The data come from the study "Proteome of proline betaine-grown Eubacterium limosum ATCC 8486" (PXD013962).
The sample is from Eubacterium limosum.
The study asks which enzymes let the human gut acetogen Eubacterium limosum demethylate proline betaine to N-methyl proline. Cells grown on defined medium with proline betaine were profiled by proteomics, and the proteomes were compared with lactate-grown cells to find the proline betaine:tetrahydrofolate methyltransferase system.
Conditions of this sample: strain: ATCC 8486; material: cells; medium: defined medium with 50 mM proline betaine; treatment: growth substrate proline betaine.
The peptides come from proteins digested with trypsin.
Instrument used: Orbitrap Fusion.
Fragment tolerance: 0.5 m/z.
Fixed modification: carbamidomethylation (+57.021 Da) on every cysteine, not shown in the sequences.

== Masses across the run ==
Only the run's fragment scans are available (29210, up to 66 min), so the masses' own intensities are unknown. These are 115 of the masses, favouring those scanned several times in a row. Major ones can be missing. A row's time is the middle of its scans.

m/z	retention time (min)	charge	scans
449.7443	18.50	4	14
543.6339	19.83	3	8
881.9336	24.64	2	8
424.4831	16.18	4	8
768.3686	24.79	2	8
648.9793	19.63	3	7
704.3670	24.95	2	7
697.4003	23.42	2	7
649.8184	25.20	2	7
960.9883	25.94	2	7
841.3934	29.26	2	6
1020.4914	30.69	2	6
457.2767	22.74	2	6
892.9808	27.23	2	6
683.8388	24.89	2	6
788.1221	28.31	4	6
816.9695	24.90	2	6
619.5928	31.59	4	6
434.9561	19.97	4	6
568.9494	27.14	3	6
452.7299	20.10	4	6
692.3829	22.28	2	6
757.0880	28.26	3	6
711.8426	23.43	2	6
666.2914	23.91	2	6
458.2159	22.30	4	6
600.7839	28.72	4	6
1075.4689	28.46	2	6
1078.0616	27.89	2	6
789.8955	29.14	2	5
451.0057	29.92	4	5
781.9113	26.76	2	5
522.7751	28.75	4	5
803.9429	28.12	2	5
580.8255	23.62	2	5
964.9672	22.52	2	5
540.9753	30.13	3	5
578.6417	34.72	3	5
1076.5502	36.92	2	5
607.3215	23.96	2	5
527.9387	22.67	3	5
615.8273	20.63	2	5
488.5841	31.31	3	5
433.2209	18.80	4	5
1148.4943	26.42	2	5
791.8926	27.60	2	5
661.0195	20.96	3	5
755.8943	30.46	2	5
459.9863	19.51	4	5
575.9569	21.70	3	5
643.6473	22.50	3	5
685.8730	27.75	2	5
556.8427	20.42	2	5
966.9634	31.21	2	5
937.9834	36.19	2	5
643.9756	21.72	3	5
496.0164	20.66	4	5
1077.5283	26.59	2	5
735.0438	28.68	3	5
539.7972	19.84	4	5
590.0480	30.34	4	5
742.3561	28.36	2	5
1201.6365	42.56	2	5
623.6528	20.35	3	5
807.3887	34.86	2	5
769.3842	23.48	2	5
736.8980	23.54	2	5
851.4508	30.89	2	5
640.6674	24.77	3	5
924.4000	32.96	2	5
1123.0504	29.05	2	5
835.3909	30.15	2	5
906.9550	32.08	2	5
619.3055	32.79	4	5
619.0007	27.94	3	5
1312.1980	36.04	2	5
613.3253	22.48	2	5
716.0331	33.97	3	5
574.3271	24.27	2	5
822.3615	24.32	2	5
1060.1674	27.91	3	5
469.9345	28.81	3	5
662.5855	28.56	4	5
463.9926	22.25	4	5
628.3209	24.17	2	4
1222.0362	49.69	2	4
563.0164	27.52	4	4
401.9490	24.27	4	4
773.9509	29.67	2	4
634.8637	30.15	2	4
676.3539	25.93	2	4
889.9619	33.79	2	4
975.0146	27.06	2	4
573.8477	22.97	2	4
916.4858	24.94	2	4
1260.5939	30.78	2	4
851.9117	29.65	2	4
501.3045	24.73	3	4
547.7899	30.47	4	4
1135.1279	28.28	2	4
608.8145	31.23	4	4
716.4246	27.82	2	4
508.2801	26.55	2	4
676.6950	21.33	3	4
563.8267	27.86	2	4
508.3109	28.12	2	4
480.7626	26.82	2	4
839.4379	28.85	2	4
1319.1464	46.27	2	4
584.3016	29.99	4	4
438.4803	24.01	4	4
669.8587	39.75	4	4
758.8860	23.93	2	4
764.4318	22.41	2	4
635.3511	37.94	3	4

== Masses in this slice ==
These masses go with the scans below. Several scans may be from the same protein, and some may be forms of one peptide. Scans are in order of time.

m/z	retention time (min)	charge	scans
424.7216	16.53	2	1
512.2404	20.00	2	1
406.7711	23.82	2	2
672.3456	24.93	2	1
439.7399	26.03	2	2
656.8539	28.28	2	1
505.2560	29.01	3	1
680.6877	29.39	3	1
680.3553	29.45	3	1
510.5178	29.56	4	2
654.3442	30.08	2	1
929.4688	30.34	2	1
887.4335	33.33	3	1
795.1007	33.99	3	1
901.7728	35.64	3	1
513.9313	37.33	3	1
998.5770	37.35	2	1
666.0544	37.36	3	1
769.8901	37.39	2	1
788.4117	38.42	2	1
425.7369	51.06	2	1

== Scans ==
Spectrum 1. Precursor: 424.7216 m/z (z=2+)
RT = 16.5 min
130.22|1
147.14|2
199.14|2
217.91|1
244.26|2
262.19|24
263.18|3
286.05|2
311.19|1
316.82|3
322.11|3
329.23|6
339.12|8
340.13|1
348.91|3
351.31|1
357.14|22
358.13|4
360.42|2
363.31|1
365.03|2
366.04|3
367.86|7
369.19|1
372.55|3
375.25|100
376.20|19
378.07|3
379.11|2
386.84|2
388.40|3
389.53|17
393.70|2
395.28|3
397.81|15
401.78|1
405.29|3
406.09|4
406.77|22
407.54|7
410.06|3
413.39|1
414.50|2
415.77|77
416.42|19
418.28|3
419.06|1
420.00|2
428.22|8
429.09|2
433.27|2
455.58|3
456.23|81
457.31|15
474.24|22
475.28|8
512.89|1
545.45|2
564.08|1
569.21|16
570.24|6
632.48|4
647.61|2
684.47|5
Annotated peaks: [(262.19, "y(2) +DK"), (375.25, "y(3) +L"), (545.45, "y(5) +AV"), (632.48, "y(6) +S"), (199.14, "b(2)-H2O"), (357.14, "b(4)-H2O"), (456.23, "b(5)-H2O"), (569.21, "b(6)-H2O"), (474.24, "b(5) or y(4)"), (415.77, "p-H2O²⁺"), (376.20, "y(3) M+1"), (570.24, "b(6)-H2O M+1")]
Leading candidate: ESSAVLDK
Certainty: 0.99

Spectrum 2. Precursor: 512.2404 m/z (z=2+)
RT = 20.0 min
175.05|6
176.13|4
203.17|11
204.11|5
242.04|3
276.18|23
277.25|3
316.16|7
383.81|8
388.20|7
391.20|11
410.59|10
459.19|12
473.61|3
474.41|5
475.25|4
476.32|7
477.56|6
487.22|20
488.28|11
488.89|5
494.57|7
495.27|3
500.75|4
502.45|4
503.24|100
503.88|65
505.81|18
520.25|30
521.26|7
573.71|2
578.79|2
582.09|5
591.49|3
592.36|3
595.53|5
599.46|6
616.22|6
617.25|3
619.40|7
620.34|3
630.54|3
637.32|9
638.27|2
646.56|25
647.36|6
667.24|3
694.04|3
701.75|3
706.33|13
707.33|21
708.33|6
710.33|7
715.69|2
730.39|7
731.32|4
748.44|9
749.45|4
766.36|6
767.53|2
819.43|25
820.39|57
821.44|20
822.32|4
Annotated peaks: [(175.05, "y(1) +R"), (276.18, "y(2) +T"), (391.20, "y(3) +D"), (520.25, "y(4) +E"), (619.40, "y(5) +V"), (766.36, "y(6) +F"), (383.81, "y(6)²⁺"), (388.20, "b(3)-NH3"), (487.22, "b(4)-NH3"), (616.22, "b(5)-NH3"), (730.39, "b(6)-H2O"), (748.44, "b(6) or y(6)-H2O"), (503.24, "p-H2O²⁺"), (521.26, "y(4) M+1"), (617.25, "b(5)-NH3 M+1"), (620.34, "y(5) M+1"), (767.53, "y(6) M+1")]
Leading candidate: QEFVEDTR
Certainty: 0.95

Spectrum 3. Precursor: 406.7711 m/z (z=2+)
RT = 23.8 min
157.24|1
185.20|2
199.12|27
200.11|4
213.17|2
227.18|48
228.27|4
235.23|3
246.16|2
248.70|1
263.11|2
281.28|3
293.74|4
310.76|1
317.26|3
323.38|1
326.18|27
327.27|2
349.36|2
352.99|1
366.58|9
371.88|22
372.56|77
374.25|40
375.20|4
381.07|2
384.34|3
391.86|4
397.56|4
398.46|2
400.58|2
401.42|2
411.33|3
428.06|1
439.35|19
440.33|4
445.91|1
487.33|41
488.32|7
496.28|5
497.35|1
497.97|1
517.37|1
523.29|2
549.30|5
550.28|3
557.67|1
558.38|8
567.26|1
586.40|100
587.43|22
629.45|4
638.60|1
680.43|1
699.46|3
Annotated peaks: [(317.26, "y(3) +AAR"), (374.25, "y(4) +G"), (487.33, "y(5) +I"), (586.40, "y(6) +V"), (293.74, "y(6)²⁺"), (699.46, "y(7) +L"), (227.18, "b(2) +IL"), (326.18, "b(3) +V"), (439.35, "b(4) +I"), (496.28, "b(5) +G"), (549.30, "b(6)-H2O"), (199.12, "a(2)"), (411.33, "a(4)"), (375.20, "y(4) M+1"), (440.33, "b(4) M+1"), (488.32, "y(5) M+1"), (497.35, "b(5) M+1"), (587.43, "y(6) M+1")]
Leading candidate: ILVIGAAR
Certainty: 0.99

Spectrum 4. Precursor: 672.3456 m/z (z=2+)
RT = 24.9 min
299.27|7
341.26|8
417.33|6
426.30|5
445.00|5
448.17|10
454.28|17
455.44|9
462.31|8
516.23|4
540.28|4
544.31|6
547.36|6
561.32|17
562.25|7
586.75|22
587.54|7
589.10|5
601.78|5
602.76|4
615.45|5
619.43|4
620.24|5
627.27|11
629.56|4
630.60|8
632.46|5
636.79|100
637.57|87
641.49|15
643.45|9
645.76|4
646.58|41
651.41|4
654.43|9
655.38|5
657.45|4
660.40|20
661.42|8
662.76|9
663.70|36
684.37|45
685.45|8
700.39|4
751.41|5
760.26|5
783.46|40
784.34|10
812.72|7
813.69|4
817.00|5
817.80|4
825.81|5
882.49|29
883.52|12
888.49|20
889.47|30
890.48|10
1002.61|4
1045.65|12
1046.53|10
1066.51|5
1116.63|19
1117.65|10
Annotated peaks: [(540.28, "y(4)"), (627.27, "y(5) +S"), (684.37, "y(6) +G"), (783.46, "y(7) +V"), (882.49, "y(8) +V"), (1045.65, "y(9) +Y"), (1116.63, "y(10) +A"), (299.27, "b(3) +INA"), (462.31, "b(4) +Y"), (561.32, "b(5) +V"), (660.40, "b(6) +V"), (544.31, "b(5)-NH3"), (643.45, "b(6)-NH3"), (700.39, "b(7)-NH3"), (663.70, "p-H2O²⁺"), (562.25, "b(5) M+1"), (661.42, "b(6) M+1"), (685.45, "y(6) M+1"), (784.34, "y(7) M+1"), (883.52, "y(8) M+1"), (1046.53, "y(9) M+1"), (1117.65, "y(10) M+1")]
Leading candidate: INAYVVGSEYTK
Certainty: 0.99

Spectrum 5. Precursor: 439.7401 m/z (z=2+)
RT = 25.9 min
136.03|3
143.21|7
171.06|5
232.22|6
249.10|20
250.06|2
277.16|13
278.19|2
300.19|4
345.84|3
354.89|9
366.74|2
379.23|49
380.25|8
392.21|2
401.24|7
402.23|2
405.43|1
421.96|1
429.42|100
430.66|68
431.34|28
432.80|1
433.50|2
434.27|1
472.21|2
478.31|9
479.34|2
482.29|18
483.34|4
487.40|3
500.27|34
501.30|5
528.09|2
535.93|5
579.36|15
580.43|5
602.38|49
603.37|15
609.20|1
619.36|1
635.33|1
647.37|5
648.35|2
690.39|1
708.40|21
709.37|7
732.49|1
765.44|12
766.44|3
Annotated peaks: [(232.22, "y(2) +GR"), (379.23, "y(3) +F"), (478.31, "y(4) +V"), (579.36, "y(5) +T"), (708.40, "y(6) +E"), (354.89, "y(6)²⁺"), (171.06, "b(2) +GI"), (300.19, "b(3) +E"), (401.24, "b(4) +T"), (500.27, "b(5) +V"), (647.37, "b(6) +F"), (482.29, "b(5)-H2O"), (143.21, "a(2)"), (380.25, "y(3) M+1"), (402.23, "b(4) M+1"), (479.34, "y(4) M+1"), (483.34, "b(5)-H2O M+1"), (501.30, "b(5) M+1"), (580.43, "y(5) M+1"), (648.35, "b(6) M+1"), (709.37, "y(6) M+1")]
Leading candidate: GIETVFGR
Certainty: 0.99

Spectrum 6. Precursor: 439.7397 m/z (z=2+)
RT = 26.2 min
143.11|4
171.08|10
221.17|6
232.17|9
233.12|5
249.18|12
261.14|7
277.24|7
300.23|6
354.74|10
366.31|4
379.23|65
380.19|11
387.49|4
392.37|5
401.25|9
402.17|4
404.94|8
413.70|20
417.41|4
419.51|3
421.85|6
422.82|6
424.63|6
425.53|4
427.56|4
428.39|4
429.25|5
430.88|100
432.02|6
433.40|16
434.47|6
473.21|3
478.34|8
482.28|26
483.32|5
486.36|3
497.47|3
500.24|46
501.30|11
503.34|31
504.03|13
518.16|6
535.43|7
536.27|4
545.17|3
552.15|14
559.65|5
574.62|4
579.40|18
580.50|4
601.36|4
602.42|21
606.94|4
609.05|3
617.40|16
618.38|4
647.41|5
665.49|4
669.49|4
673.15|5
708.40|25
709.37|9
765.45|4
Same precursor as scan 5 and at about the same time. The peaks in common include scan 5's b(5), b(6), y(2), y(3), y(4), y(5), y(6) and y(6)²⁺.
Annotated peaks: [(232.17, "y(2) +GR"), (379.23, "y(3) +F"), (478.34, "y(4) +V"), (579.40, "y(5) +T"), (708.40, "y(6) +E"), (354.74, "y(6)²⁺"), (171.08, "b(2) +GI"), (300.23, "b(3) +E"), (401.25, "b(4) +T"), (500.24, "b(5) +V"), (647.41, "b(6) +F"), (482.28, "b(5)-H2O"), (143.11, "a(2)"), (430.88, "p-H2O²⁺"), (380.19, "y(3) M+1"), (483.32, "b(5)-H2O M+1"), (501.30, "b(5) M+1"), (580.50, "y(5) M+1"), (709.37, "y(6) M+1")]
Leading candidate: GIETVFGR
Certainty: 0.99

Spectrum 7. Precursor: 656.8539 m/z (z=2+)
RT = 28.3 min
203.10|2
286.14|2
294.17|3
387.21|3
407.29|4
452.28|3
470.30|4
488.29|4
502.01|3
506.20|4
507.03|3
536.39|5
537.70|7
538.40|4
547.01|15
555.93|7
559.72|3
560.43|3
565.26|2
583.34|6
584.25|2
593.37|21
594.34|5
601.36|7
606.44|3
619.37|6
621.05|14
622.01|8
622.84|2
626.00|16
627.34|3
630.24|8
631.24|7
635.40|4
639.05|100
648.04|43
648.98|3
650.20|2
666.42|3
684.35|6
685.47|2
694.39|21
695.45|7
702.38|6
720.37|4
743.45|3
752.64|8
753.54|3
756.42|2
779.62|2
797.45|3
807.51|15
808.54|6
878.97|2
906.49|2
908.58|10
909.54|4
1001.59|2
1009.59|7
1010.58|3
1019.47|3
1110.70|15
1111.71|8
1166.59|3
Annotated peaks: [(294.17, "y(2) +FK"), (407.29, "y(3) +I"), (536.39, "y(4) +E"), (593.37, "y(5) +G"), (694.39, "y(6) +T"), (807.51, "y(7) +L"), (908.58, "y(8) +T"), (1009.59, "y(9) +T"), (1110.70, "y(10) +T"), (555.93, "y(10)²⁺"), (606.44, "y(11)²⁺ +T"), (203.10, "b(2) +TT"), (506.20, "b(5) +TTT"), (619.37, "b(6) +L"), (720.37, "b(7) +T"), (906.49, "b(9) +GE"), (1019.47, "b(10) +I"), (1166.59, "b(11) +F"), (547.01, "y(10)-H2O²⁺"), (286.14, "b(3)-H2O"), (387.21, "b(4)-H2O"), (488.29, "b(5)-H2O"), (601.36, "b(6)-H2O"), (702.38, "b(7)-H2O"), (1001.59, "b(10)-H2O"), (648.04, "p-H2O²⁺"), (594.34, "y(5) M+1"), (695.45, "y(6) M+1"), (808.54, "y(7) M+1"), (909.54, "y(8) M+1"), (1010.58, "y(9) M+1"), (1111.71, "y(10) M+1")]
Leading candidate: TTTTTLTGEIFK
Certainty: 0.99

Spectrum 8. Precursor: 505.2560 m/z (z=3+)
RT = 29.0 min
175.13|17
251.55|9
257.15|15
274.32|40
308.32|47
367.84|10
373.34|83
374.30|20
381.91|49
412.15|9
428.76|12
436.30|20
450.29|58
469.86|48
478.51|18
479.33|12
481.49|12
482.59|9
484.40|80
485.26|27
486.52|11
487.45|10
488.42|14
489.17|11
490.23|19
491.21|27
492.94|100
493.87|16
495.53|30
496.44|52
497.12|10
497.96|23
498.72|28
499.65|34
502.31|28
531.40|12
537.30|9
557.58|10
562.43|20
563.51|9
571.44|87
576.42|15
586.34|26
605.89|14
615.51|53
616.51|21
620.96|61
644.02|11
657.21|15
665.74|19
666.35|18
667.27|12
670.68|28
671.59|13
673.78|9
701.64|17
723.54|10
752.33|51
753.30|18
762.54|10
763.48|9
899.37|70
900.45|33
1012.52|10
Annotated peaks: [(175.13, "y(1) +R"), (274.32, "y(2) +V"), (502.31, "y(4) +EV"), (615.51, "y(5) +I"), (308.32, "y(5)²⁺"), (762.54, "y(6) +F"), (381.91, "y(6)²⁺"), (490.23, "y(8)²⁺ +SE"), (752.33, "b(6)"), (899.37, "b(7) +F"), (450.29, "b(7)²⁺"), (1012.52, "b(8) +I"), (620.96, "b(10)²⁺ +EV"), (670.68, "b(11)²⁺ +V"), (367.84, "b(6)-H2O²⁺"), (497.96, "b(8)-H2O²⁺"), (373.34, "y(3) or b(3)"), (562.43, "b(9)-H2O²⁺ or y(9)-H2O²⁺"), (571.44, "y(9)²⁺ or b(9)²⁺"), (499.65, "p-H2O³⁺"), (616.51, "y(5) M+1"), (753.30, "b(6) M+1"), (900.45, "b(7) M+1")]
Leading candidate: KEDYSEFIEVVR
Certainty: 0.99

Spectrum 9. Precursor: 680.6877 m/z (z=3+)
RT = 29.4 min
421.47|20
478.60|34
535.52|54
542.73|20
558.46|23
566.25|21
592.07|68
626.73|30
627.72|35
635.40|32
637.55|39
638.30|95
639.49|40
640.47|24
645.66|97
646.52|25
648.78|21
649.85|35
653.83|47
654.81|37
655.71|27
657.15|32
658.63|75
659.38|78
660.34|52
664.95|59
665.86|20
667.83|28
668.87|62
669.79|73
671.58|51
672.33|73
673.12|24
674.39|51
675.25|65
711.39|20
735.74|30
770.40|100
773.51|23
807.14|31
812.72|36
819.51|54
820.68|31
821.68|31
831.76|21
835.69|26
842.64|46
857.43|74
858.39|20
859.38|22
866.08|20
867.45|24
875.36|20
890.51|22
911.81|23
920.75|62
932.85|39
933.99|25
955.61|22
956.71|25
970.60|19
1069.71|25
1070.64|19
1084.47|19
Annotated peaks: [(421.47, "y(3) +MDR"), (558.46, "y(4) +H"), (770.40, "y(6) +PD"), (857.43, "y(7) +S"), (970.60, "y(8) +L"), (1084.47, "y(9) +N"), (542.73, "y(9)²⁺"), (658.63, "b(6)"), (842.64, "b(8) +AI"), (955.61, "b(9) +L"), (478.60, "b(9)²⁺"), (1069.71, "b(10) +N"), (535.52, "b(10)²⁺"), (592.07, "b(11)²⁺ +L"), (635.40, "b(12)²⁺ +S"), (711.39, "b(7)-H2O"), (858.39, "y(7) M+1"), (1070.64, "b(10) M+1")]
Leading candidate: FRPVASAILNLSPDHMDR as its M+1 isotope
Certainty: 0.99

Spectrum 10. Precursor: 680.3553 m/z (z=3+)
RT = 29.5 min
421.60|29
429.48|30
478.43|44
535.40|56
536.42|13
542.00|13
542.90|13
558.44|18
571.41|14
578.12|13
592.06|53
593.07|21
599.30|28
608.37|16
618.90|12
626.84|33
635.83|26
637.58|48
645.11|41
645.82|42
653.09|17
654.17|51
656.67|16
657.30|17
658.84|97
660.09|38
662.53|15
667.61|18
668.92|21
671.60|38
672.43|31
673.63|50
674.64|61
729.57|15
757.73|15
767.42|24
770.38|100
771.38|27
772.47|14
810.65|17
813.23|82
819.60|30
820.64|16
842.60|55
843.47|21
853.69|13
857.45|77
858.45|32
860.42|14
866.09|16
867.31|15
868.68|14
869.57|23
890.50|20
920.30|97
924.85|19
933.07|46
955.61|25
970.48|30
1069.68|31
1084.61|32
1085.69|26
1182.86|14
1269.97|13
Annotated peaks: [(558.44, "y(4)"), (770.38, "y(6) +PD"), (857.45, "y(7) +S"), (429.48, "y(7)²⁺"), (970.48, "y(8) +L"), (1084.61, "y(9) +N"), (542.90, "y(9)²⁺"), (599.30, "y(10)²⁺ +L"), (868.68, "y(16)²⁺"), (571.41, "b(5)"), (729.57, "b(7) +SA"), (842.60, "b(8) +I"), (955.61, "b(9) +L"), (478.43, "b(9)²⁺"), (1069.68, "b(10) +N"), (535.40, "b(10)²⁺"), (1182.86, "b(11) +L"), (592.06, "b(11)²⁺"), (1269.97, "b(12) +S"), (933.07, "b(17)²⁺"), (674.64, "p-H2O³⁺"), (771.38, "y(6) M+1"), (843.47, "b(8) M+1"), (858.45, "y(7) M+1"), (1085.69, "y(9) M+1")]
Leading candidate: FRPVASAILNLSPDHMDR
Certainty: 0.99

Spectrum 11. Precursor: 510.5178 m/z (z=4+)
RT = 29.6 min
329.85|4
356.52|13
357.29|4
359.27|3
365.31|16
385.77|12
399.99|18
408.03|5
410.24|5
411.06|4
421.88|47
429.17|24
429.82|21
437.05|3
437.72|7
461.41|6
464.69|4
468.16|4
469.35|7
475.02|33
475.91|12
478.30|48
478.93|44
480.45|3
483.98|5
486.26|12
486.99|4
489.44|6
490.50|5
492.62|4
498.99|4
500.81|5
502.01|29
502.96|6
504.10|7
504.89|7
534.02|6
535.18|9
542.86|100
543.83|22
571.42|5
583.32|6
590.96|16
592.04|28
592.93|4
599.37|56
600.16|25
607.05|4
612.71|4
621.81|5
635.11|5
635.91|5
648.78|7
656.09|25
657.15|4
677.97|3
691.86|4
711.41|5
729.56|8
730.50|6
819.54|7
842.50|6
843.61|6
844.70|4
The same neutral mass as scan 10, in a different charge state and at about the same time. Recurring here: that scan's b(7), b(8), b(9)²⁺, b(10)²⁺, b(11)²⁺, y(7)²⁺, y(9)²⁺ and y(10)²⁺.
Annotated peaks: [(385.77, "y(6)²⁺"), (429.17, "y(7)²⁺ +S"), (542.86, "y(9)²⁺ +NL"), (599.37, "y(10)²⁺ +L"), (399.99, "y(10)³⁺"), (656.09, "y(11)²⁺ +I"), (571.42, "b(5)"), (729.56, "b(7) +SA"), (365.31, "b(7)²⁺"), (842.50, "b(8) +I"), (421.88, "b(8)²⁺"), (478.30, "b(9)²⁺ +L"), (535.18, "b(10)²⁺ +N"), (592.04, "b(11)²⁺ +L")]
Leading candidate: FRPVASAILNLSPDHMDR
Certainty: 0.99

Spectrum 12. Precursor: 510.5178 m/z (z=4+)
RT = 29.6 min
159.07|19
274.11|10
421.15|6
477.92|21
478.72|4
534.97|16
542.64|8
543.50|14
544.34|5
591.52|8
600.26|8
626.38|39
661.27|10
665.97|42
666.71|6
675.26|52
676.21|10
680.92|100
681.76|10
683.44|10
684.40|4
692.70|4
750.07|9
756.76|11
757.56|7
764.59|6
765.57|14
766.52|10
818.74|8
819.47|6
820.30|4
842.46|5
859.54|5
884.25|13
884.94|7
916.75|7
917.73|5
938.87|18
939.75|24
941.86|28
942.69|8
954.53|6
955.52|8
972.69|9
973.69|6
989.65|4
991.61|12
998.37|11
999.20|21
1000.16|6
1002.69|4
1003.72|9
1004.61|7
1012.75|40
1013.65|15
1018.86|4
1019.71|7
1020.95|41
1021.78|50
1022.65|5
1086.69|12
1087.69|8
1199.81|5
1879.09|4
Same neutral mass as scan 10, in a different charge state and at about the same time. Recurring here: that scan's b(8), b(9) and y(9)²⁺.
Annotated peaks: [(421.15, "y(3) +MDR"), (542.64, "y(9)²⁺"), (842.46, "b(8)"), (955.52, "b(9) +L"), (859.54, "y(16)-H2O²⁺"), (626.38, "b(12)-H2O²⁺"), (675.26, "b(13)-H2O²⁺ or b(13)-NH3²⁺")]
Leading candidate: FRPVASAILNLSPDHMDR
Certainty: 0.85

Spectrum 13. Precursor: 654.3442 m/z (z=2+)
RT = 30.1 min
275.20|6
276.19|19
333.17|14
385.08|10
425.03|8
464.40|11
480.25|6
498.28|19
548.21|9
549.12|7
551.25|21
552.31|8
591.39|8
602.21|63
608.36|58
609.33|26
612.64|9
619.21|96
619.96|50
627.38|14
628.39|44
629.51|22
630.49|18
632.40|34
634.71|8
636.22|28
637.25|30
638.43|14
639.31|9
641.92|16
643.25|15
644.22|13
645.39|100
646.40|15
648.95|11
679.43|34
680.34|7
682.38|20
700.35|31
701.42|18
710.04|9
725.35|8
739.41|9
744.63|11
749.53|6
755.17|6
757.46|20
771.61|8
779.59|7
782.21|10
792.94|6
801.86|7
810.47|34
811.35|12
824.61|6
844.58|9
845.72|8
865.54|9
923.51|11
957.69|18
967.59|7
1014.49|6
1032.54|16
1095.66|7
Annotated peaks: [(276.19, "y(2) +TR"), (333.17, "y(3) +G"), (464.40, "y(4) +M"), (551.25, "y(5) +S"), (608.36, "y(6) +G"), (679.43, "y(7) +A"), (810.47, "y(8) +M"), (923.51, "y(9) +L"), (385.08, "b(4)"), (498.28, "b(5) +L"), (700.35, "b(7) +MA"), (757.46, "b(8) +G"), (844.58, "b(9) +S"), (1032.54, "b(11) +MG"), (591.39, "y(6)-NH3"), (480.25, "b(5)-H2O"), (682.38, "b(7)-H2O"), (739.41, "b(8)-H2O"), (1014.49, "b(11)-H2O"), (645.39, "p-H2O²⁺"), (552.31, "y(5) M+1"), (609.33, "y(6) M+1"), (680.34, "y(7) M+1"), (811.35, "y(8) M+1")]
Leading candidate: GTILLMAGSMGTR
Certainty: 0.99

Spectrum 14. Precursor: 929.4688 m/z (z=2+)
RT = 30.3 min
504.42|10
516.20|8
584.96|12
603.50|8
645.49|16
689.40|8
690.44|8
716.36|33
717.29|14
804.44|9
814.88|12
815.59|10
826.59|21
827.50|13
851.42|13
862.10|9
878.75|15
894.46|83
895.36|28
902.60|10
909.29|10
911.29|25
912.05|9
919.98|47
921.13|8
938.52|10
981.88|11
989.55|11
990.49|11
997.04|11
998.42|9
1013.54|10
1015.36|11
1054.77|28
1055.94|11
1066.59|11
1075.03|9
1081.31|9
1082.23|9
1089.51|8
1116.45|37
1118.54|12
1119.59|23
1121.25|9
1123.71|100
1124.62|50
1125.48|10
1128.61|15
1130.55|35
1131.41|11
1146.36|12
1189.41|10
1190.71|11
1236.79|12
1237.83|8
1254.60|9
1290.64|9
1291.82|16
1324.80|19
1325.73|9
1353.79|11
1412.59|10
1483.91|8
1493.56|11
Annotated peaks: -
Leading candidate: none found

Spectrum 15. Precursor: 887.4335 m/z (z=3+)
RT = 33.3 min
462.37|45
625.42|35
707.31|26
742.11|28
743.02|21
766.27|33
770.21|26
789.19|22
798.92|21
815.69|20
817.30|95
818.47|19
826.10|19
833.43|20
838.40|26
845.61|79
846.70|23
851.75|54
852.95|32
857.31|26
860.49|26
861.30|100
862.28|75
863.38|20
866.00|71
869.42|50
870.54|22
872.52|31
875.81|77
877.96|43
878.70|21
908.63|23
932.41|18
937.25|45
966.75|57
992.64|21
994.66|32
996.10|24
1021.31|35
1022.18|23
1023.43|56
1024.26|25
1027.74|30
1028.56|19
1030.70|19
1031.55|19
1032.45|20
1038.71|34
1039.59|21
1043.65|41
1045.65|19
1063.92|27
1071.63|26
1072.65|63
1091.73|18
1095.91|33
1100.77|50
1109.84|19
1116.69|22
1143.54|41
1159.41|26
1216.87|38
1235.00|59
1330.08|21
Annotated peaks: [(462.37, "y(4)"), (625.42, "y(5) +Y"), (845.61, "y(7) +GY"), (1030.70, "y(9) +GQ"), (851.75, "y(15)²⁺"), (1045.65, "y(19)²⁺"), (1109.84, "y(21)²⁺ +GA"), (1071.63, "b(11)"), (908.63, "b(18)²⁺"), (937.25, "b(19)²⁺ +G"), (1143.54, "b(22)²⁺ +YYS"), (1159.41, "y(22)²⁺ or y(10)"), (846.70, "y(7) M+1")]
Leading candidate: MVLVGATASQIEETAEGQGYYSTVR
Certainty: 0.99

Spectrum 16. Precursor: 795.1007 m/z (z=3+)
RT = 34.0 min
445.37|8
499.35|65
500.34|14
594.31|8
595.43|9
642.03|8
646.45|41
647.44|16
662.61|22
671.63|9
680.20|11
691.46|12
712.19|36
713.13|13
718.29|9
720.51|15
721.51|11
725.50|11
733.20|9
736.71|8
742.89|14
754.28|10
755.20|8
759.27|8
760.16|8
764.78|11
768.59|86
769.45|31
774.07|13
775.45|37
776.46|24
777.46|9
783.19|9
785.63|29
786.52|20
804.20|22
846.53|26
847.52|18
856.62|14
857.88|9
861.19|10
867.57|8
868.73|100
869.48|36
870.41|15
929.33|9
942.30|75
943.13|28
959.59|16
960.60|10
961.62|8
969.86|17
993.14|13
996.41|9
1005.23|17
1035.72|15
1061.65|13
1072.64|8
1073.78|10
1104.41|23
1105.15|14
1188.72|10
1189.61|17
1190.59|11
Annotated peaks: [(499.35, "y(4)"), (646.45, "y(5) +F"), (775.45, "y(6) +E"), (846.53, "y(7) +A"), (959.59, "y(8) +L"), (993.14, "y(17)²⁺"), (712.19, "b(13)²⁺"), (768.59, "b(14)²⁺ +L"), (804.20, "b(15)²⁺ +A"), (868.73, "b(16)²⁺ +E"), (1104.41, "b(20)²⁺"), (595.43, "b(6)-H2O"), (662.61, "b(12)²⁺ or y(17)³⁺"), (942.30, "b(17)²⁺ or y(16)²⁺"), (500.34, "y(4) M+1"), (647.44, "y(5) M+1"), (776.46, "y(6) M+1"), (847.52, "y(7) M+1"), (960.60, "y(8) M+1")]
Leading candidate: AVILTDNRPEDVVLAEFPQVR as its M+2 isotope
Certainty: 0.90

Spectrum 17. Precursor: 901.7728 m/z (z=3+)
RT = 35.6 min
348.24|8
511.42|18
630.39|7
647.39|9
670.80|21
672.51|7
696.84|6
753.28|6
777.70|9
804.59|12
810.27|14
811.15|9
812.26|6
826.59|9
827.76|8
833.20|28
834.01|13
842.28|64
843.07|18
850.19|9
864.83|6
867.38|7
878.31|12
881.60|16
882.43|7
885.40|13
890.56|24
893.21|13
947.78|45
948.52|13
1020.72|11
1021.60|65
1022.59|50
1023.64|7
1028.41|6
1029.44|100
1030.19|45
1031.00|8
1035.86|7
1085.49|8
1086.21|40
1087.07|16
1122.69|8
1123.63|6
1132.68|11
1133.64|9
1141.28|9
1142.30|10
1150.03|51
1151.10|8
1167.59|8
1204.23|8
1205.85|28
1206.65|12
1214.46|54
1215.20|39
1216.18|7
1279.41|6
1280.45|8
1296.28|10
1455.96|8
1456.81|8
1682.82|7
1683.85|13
Annotated peaks: [(1021.60, "y(8)"), (511.42, "y(8)²⁺"), (1122.69, "y(9) +T"), (753.28, "y(12)²⁺ +NHM"), (826.59, "y(13)²⁺ +F"), (947.78, "y(15)²⁺ +NQ"), (1029.44, "y(16)²⁺ +Y"), (1085.49, "y(17)²⁺ +I"), (1150.03, "y(18)²⁺ +Q"), (1214.46, "y(19)²⁺ +E"), (647.39, "b(5)"), (810.27, "b(6) +Y"), (1682.82, "b(13)"), (842.28, "b(13)²⁺"), (1205.85, "b(19)²⁺"), (1279.41, "b(20)²⁺ +F"), (630.39, "b(5)-NH3"), (881.60, "b(14)-H2O²⁺ or y(14)-H2O²⁺"), (890.56, "y(14)²⁺ or b(14)²⁺"), (811.15, "b(6) M+1"), (1022.59, "y(8) M+1"), (1123.63, "y(9) M+1")]
Leading candidate: LYEQIYNQFNHMTPFQQNIFK
Certainty: 0.99

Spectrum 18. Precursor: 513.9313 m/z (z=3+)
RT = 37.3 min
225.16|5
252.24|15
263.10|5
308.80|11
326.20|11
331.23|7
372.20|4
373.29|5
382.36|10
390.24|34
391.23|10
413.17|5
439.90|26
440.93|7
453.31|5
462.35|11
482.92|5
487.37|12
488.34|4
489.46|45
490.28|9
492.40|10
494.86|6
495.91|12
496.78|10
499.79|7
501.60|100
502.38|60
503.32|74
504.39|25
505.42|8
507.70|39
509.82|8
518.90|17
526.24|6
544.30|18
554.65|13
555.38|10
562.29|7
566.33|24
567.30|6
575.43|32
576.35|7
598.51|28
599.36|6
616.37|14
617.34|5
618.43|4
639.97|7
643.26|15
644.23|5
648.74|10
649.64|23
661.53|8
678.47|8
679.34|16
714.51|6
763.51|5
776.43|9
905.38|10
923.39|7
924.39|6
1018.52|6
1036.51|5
Annotated peaks: [(390.24, "y(3) +ENK"), (503.32, "y(4) +I"), (252.24, "y(4)²⁺"), (616.37, "y(5) +L"), (308.80, "y(5)²⁺"), (763.51, "y(6) +F"), (382.36, "y(6)²⁺"), (439.90, "y(7)²⁺ +D"), (489.46, "y(8)²⁺ +V"), (554.65, "y(9)²⁺ +M"), (598.51, "y(10)²⁺ +S"), (648.74, "y(11)²⁺ +T"), (562.29, "b(5)"), (661.53, "b(6) +V"), (331.23, "b(6)²⁺"), (776.43, "b(7) +D"), (923.39, "b(8) +F"), (462.35, "b(8)²⁺"), (1036.51, "b(9) +L"), (518.90, "b(9)²⁺"), (575.43, "b(10)²⁺ +I"), (372.20, "y(3)-H2O"), (225.16, "b(2)-H2O"), (326.20, "b(3)-H2O"), (413.17, "b(4)-H2O"), (544.30, "b(5)-H2O"), (643.26, "b(6)-H2O"), (905.38, "b(8)-H2O"), (453.31, "b(8)-H2O²⁺"), (1018.52, "b(9)-H2O"), (509.82, "b(9)-H2O²⁺"), (566.33, "b(10)-H2O²⁺"), (507.70, "p-H2O³⁺"), (391.23, "y(3) M+1"), (504.39, "y(4) M+1"), (617.34, "y(5) M+1"), (644.23, "b(6)-H2O M+1")]
Leading candidate: ELTSMVDFLIENK as its M+1 isotope
Certainty: 0.99

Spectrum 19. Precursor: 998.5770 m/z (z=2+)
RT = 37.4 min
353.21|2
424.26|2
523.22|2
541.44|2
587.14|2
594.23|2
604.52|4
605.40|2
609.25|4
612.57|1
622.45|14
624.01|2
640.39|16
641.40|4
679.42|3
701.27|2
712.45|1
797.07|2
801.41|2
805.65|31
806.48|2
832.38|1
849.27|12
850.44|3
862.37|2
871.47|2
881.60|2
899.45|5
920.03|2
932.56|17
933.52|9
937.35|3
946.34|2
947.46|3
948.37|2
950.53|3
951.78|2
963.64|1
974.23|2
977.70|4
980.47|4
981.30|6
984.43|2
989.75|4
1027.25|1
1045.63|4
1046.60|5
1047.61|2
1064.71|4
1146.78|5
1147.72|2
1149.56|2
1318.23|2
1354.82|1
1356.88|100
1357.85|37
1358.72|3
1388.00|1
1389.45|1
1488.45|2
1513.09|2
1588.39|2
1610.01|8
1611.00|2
Annotated peaks: [(609.25, "y(5)"), (932.56, "y(8) +PII"), (1045.63, "y(9) +I"), (1146.78, "y(10) +T"), (1356.88, "y(12) +PL"), (1610.01, "y(15) +PGV"), (805.65, "y(15)²⁺"), (849.27, "y(16)²⁺ +S"), (899.45, "y(17)²⁺ +T"), (541.44, "b(6)"), (640.39, "b(7) +V"), (1064.71, "b(11)"), (622.45, "b(7)-H2O"), (1046.60, "b(11)-H2O"), (989.75, "p-H2O²⁺"), (641.40, "b(7) M+1"), (933.52, "y(8) M+1"), (1047.61, "b(11)-H2O M+1"), (1147.72, "y(10) M+1"), (1357.85, "y(12) M+1"), (1611.00, "y(15) M+1")]
Leading candidate: VVTSPGVPLTIPIIAEAYR
Certainty: 0.99

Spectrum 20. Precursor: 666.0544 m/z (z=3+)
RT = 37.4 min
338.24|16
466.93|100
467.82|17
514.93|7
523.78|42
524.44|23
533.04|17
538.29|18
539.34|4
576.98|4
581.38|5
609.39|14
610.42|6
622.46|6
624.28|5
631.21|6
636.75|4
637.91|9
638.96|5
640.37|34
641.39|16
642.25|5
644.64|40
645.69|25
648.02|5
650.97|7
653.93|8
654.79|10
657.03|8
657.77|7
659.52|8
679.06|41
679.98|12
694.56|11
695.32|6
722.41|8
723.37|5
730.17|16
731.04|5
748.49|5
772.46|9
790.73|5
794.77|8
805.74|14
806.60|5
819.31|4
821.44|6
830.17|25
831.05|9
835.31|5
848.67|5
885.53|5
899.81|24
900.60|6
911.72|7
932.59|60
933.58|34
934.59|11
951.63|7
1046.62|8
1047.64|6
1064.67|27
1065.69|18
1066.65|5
Same neutral mass as scan 19, in a different charge state and at about the same time. Shared peaks include that scan's b(7), b(11), y(5), y(8), y(15)²⁺ and y(17)²⁺.
Annotated peaks: [(338.24, "y(2) +YR"), (538.29, "y(4) +EA"), (609.39, "y(5) +A"), (722.41, "y(6) +I"), (932.59, "y(8) +PI"), (466.93, "y(8)²⁺"), (679.06, "y(12)²⁺"), (805.74, "y(15)²⁺ +PGV"), (899.81, "y(17)²⁺ +TS"), (640.37, "b(7)"), (951.63, "b(10) +PLT"), (1064.67, "b(11) +I"), (533.04, "b(11)²⁺"), (581.38, "b(12)²⁺ +P"), (637.91, "b(13)²⁺ +I"), (694.56, "b(14)²⁺ +I"), (730.17, "b(15)²⁺ +A"), (794.77, "b(16)²⁺ +E"), (830.17, "b(17)²⁺ +A"), (911.72, "b(18)²⁺ +Y"), (1046.62, "b(11)-H2O"), (523.78, "y(9)²⁺ or b(11)-H2O²⁺"), (539.34, "y(4) M+1"), (610.42, "y(5) M+1"), (641.39, "b(7) M+1"), (723.37, "y(6) M+1"), (933.58, "y(8) M+1"), (1047.64, "b(11)-H2O M+1"), (1065.69, "b(11) M+1")]
Leading candidate: VVTSPGVPLTIPIIAEAYR
Certainty: 0.99

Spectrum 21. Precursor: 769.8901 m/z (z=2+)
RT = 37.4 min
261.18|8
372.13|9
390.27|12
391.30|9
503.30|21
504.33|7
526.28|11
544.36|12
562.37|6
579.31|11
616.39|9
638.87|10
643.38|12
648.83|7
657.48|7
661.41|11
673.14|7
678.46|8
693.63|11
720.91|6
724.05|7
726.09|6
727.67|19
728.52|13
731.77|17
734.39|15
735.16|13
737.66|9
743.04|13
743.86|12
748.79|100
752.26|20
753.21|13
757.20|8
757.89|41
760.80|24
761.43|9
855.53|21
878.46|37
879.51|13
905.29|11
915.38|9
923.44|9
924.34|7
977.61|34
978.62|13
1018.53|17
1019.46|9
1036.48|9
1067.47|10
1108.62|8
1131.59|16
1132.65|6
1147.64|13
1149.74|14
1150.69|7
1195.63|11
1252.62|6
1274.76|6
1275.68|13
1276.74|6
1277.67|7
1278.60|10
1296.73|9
Annotated peaks: [(261.18, "y(2) +NK"), (390.27, "y(3) +E"), (503.30, "y(4) +I"), (616.39, "y(5) +L"), (878.46, "y(7) +DF"), (977.61, "y(8) +V"), (1108.62, "y(9) +M"), (1195.63, "y(10) +S"), (1296.73, "y(11) +T"), (648.83, "y(11)²⁺"), (562.37, "b(5)"), (661.41, "b(6) +V"), (923.44, "b(8) +DF"), (1036.48, "b(9) +L"), (1149.74, "b(10) +I"), (1278.60, "b(11) +E"), (544.36, "b(5)-H2O"), (643.38, "b(6)-H2O"), (1018.53, "b(9)-H2O"), (1131.59, "b(10)-H2O"), (504.33, "y(4) M+1"), (879.51, "y(7) M+1"), (978.62, "y(8) M+1"), (1019.46, "b(9)-H2O M+1"), (1150.69, "b(10) M+1")]
Leading candidate: ELTSMVDFLIENK
Certainty: 0.99

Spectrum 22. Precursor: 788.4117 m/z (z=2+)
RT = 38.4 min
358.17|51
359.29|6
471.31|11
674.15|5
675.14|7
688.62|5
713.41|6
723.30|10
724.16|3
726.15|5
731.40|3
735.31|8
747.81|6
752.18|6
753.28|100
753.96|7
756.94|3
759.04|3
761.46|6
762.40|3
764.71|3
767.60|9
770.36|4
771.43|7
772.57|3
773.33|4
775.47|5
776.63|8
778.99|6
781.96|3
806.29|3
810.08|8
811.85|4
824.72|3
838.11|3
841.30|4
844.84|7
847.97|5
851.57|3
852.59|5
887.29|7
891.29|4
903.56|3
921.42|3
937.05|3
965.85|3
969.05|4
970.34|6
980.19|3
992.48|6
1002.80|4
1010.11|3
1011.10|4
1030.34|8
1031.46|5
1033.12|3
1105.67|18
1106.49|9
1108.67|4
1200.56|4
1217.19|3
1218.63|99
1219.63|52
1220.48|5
Annotated peaks: [(358.17, "y(3) +PEL"), (471.31, "y(4) +I"), (713.41, "y(6) +EI"), (770.36, "y(7) +G"), (735.31, "b(6)"), (992.48, "b(9) +AGE"), (1105.67, "b(10) +I"), (1218.63, "b(11) +I"), (1200.56, "b(11)-H2O"), (359.29, "y(3) M+1"), (1106.49, "b(10) M+1"), (1219.63, "b(11) M+1")]
Leading candidate: LISEYEAGEIIPEL
Certainty: 0.99

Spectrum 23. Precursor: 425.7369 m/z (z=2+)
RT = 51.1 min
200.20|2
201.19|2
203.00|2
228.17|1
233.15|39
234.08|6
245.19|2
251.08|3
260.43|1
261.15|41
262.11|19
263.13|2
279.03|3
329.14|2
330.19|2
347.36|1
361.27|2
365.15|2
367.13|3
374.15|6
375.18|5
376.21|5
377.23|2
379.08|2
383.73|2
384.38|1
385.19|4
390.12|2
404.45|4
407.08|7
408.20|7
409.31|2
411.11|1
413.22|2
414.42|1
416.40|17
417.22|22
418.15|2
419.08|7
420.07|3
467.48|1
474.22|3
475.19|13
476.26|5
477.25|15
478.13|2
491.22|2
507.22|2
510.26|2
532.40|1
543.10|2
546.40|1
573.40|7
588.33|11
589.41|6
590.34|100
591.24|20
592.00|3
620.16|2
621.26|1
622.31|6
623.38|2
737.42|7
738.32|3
Annotated peaks: -
Leading candidate: no confident match

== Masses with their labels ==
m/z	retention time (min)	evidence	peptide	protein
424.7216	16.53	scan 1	ESSAVLDK	Galactosyldiacylglycerol synthase (A0AAC9QWN7)
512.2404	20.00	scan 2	QEFVEDTR	Galactosyldiacylglycerol synthase (A0AAC9QWN7)
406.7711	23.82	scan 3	ILVIGAAR	murD
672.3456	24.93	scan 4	INAYVVGSEYTK	Galactosyldiacylglycerol synthase (A0AAC9QWN7)
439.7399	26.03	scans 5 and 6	GIETVFGR	murD
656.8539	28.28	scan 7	TTTTTLTGEIFK	murD
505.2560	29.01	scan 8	KEDYSEFIEVVR	murD
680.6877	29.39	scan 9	FRPVASAILNLSPDHMDR as its M+1 isotope	murD
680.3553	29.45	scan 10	FRPVASAILNLSPDHMDR	murD
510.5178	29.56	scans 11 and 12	FRPVASAILNLSPDHMDR	murD
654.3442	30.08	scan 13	GTILLMAGSMGTR	Galactosyldiacylglycerol synthase (A0AAC9QWN7)
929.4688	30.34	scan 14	unassigned	-
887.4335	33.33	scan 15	MVLVGATASQIEETAEGQGYYSTVR	murD
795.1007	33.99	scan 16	AVILTDNRPEDVVLAEFPQVR as its M+2 isotope	murD
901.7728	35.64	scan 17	LYEQIYNQFNHMTPFQQNIFK	Galactosyldiacylglycerol synthase (A0AAC9QWN7)
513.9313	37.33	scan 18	ELTSMVDFLIENK as its M+1 isotope	Galactosyldiacylglycerol synthase (A0AAC9QWN7)
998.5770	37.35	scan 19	VVTSPGVPLTIPIIAEAYR	murD
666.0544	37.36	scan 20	VVTSPGVPLTIPIIAEAYR	murD
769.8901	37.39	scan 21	ELTSMVDFLIENK	Galactosyldiacylglycerol synthase (A0AAC9QWN7)
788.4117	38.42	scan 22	LISEYEAGEIIPEL	Galactosyldiacylglycerol synthase (A0AAC9QWN7)
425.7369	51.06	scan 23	unassigned	-

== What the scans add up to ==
- Scans 1, 2, 4, 13, 17, 18, 21 and 22: 7 peptides of Galactosyldiacylglycerol synthase (B2M23_17090, A0AAC9QWN7). These scans cover residues 41-48, 64-84, 148-159, 181-188, 200-212, 327-339 and 368-381 of its 381 residues.
- Scans 3, 5, 6, 7, 8, 9, 10, 11, 12, 15, 16, 19 and 20: 8 peptides of UDP-N-acetylmuramoylalanine--D-glutamate ligase (murD, A0AAC9QXR6). These scans cover residues 5-12, 27-47, 57-64, 77-95, 125-136, 180-197, 364-375 and 381-405 of its 458 residues.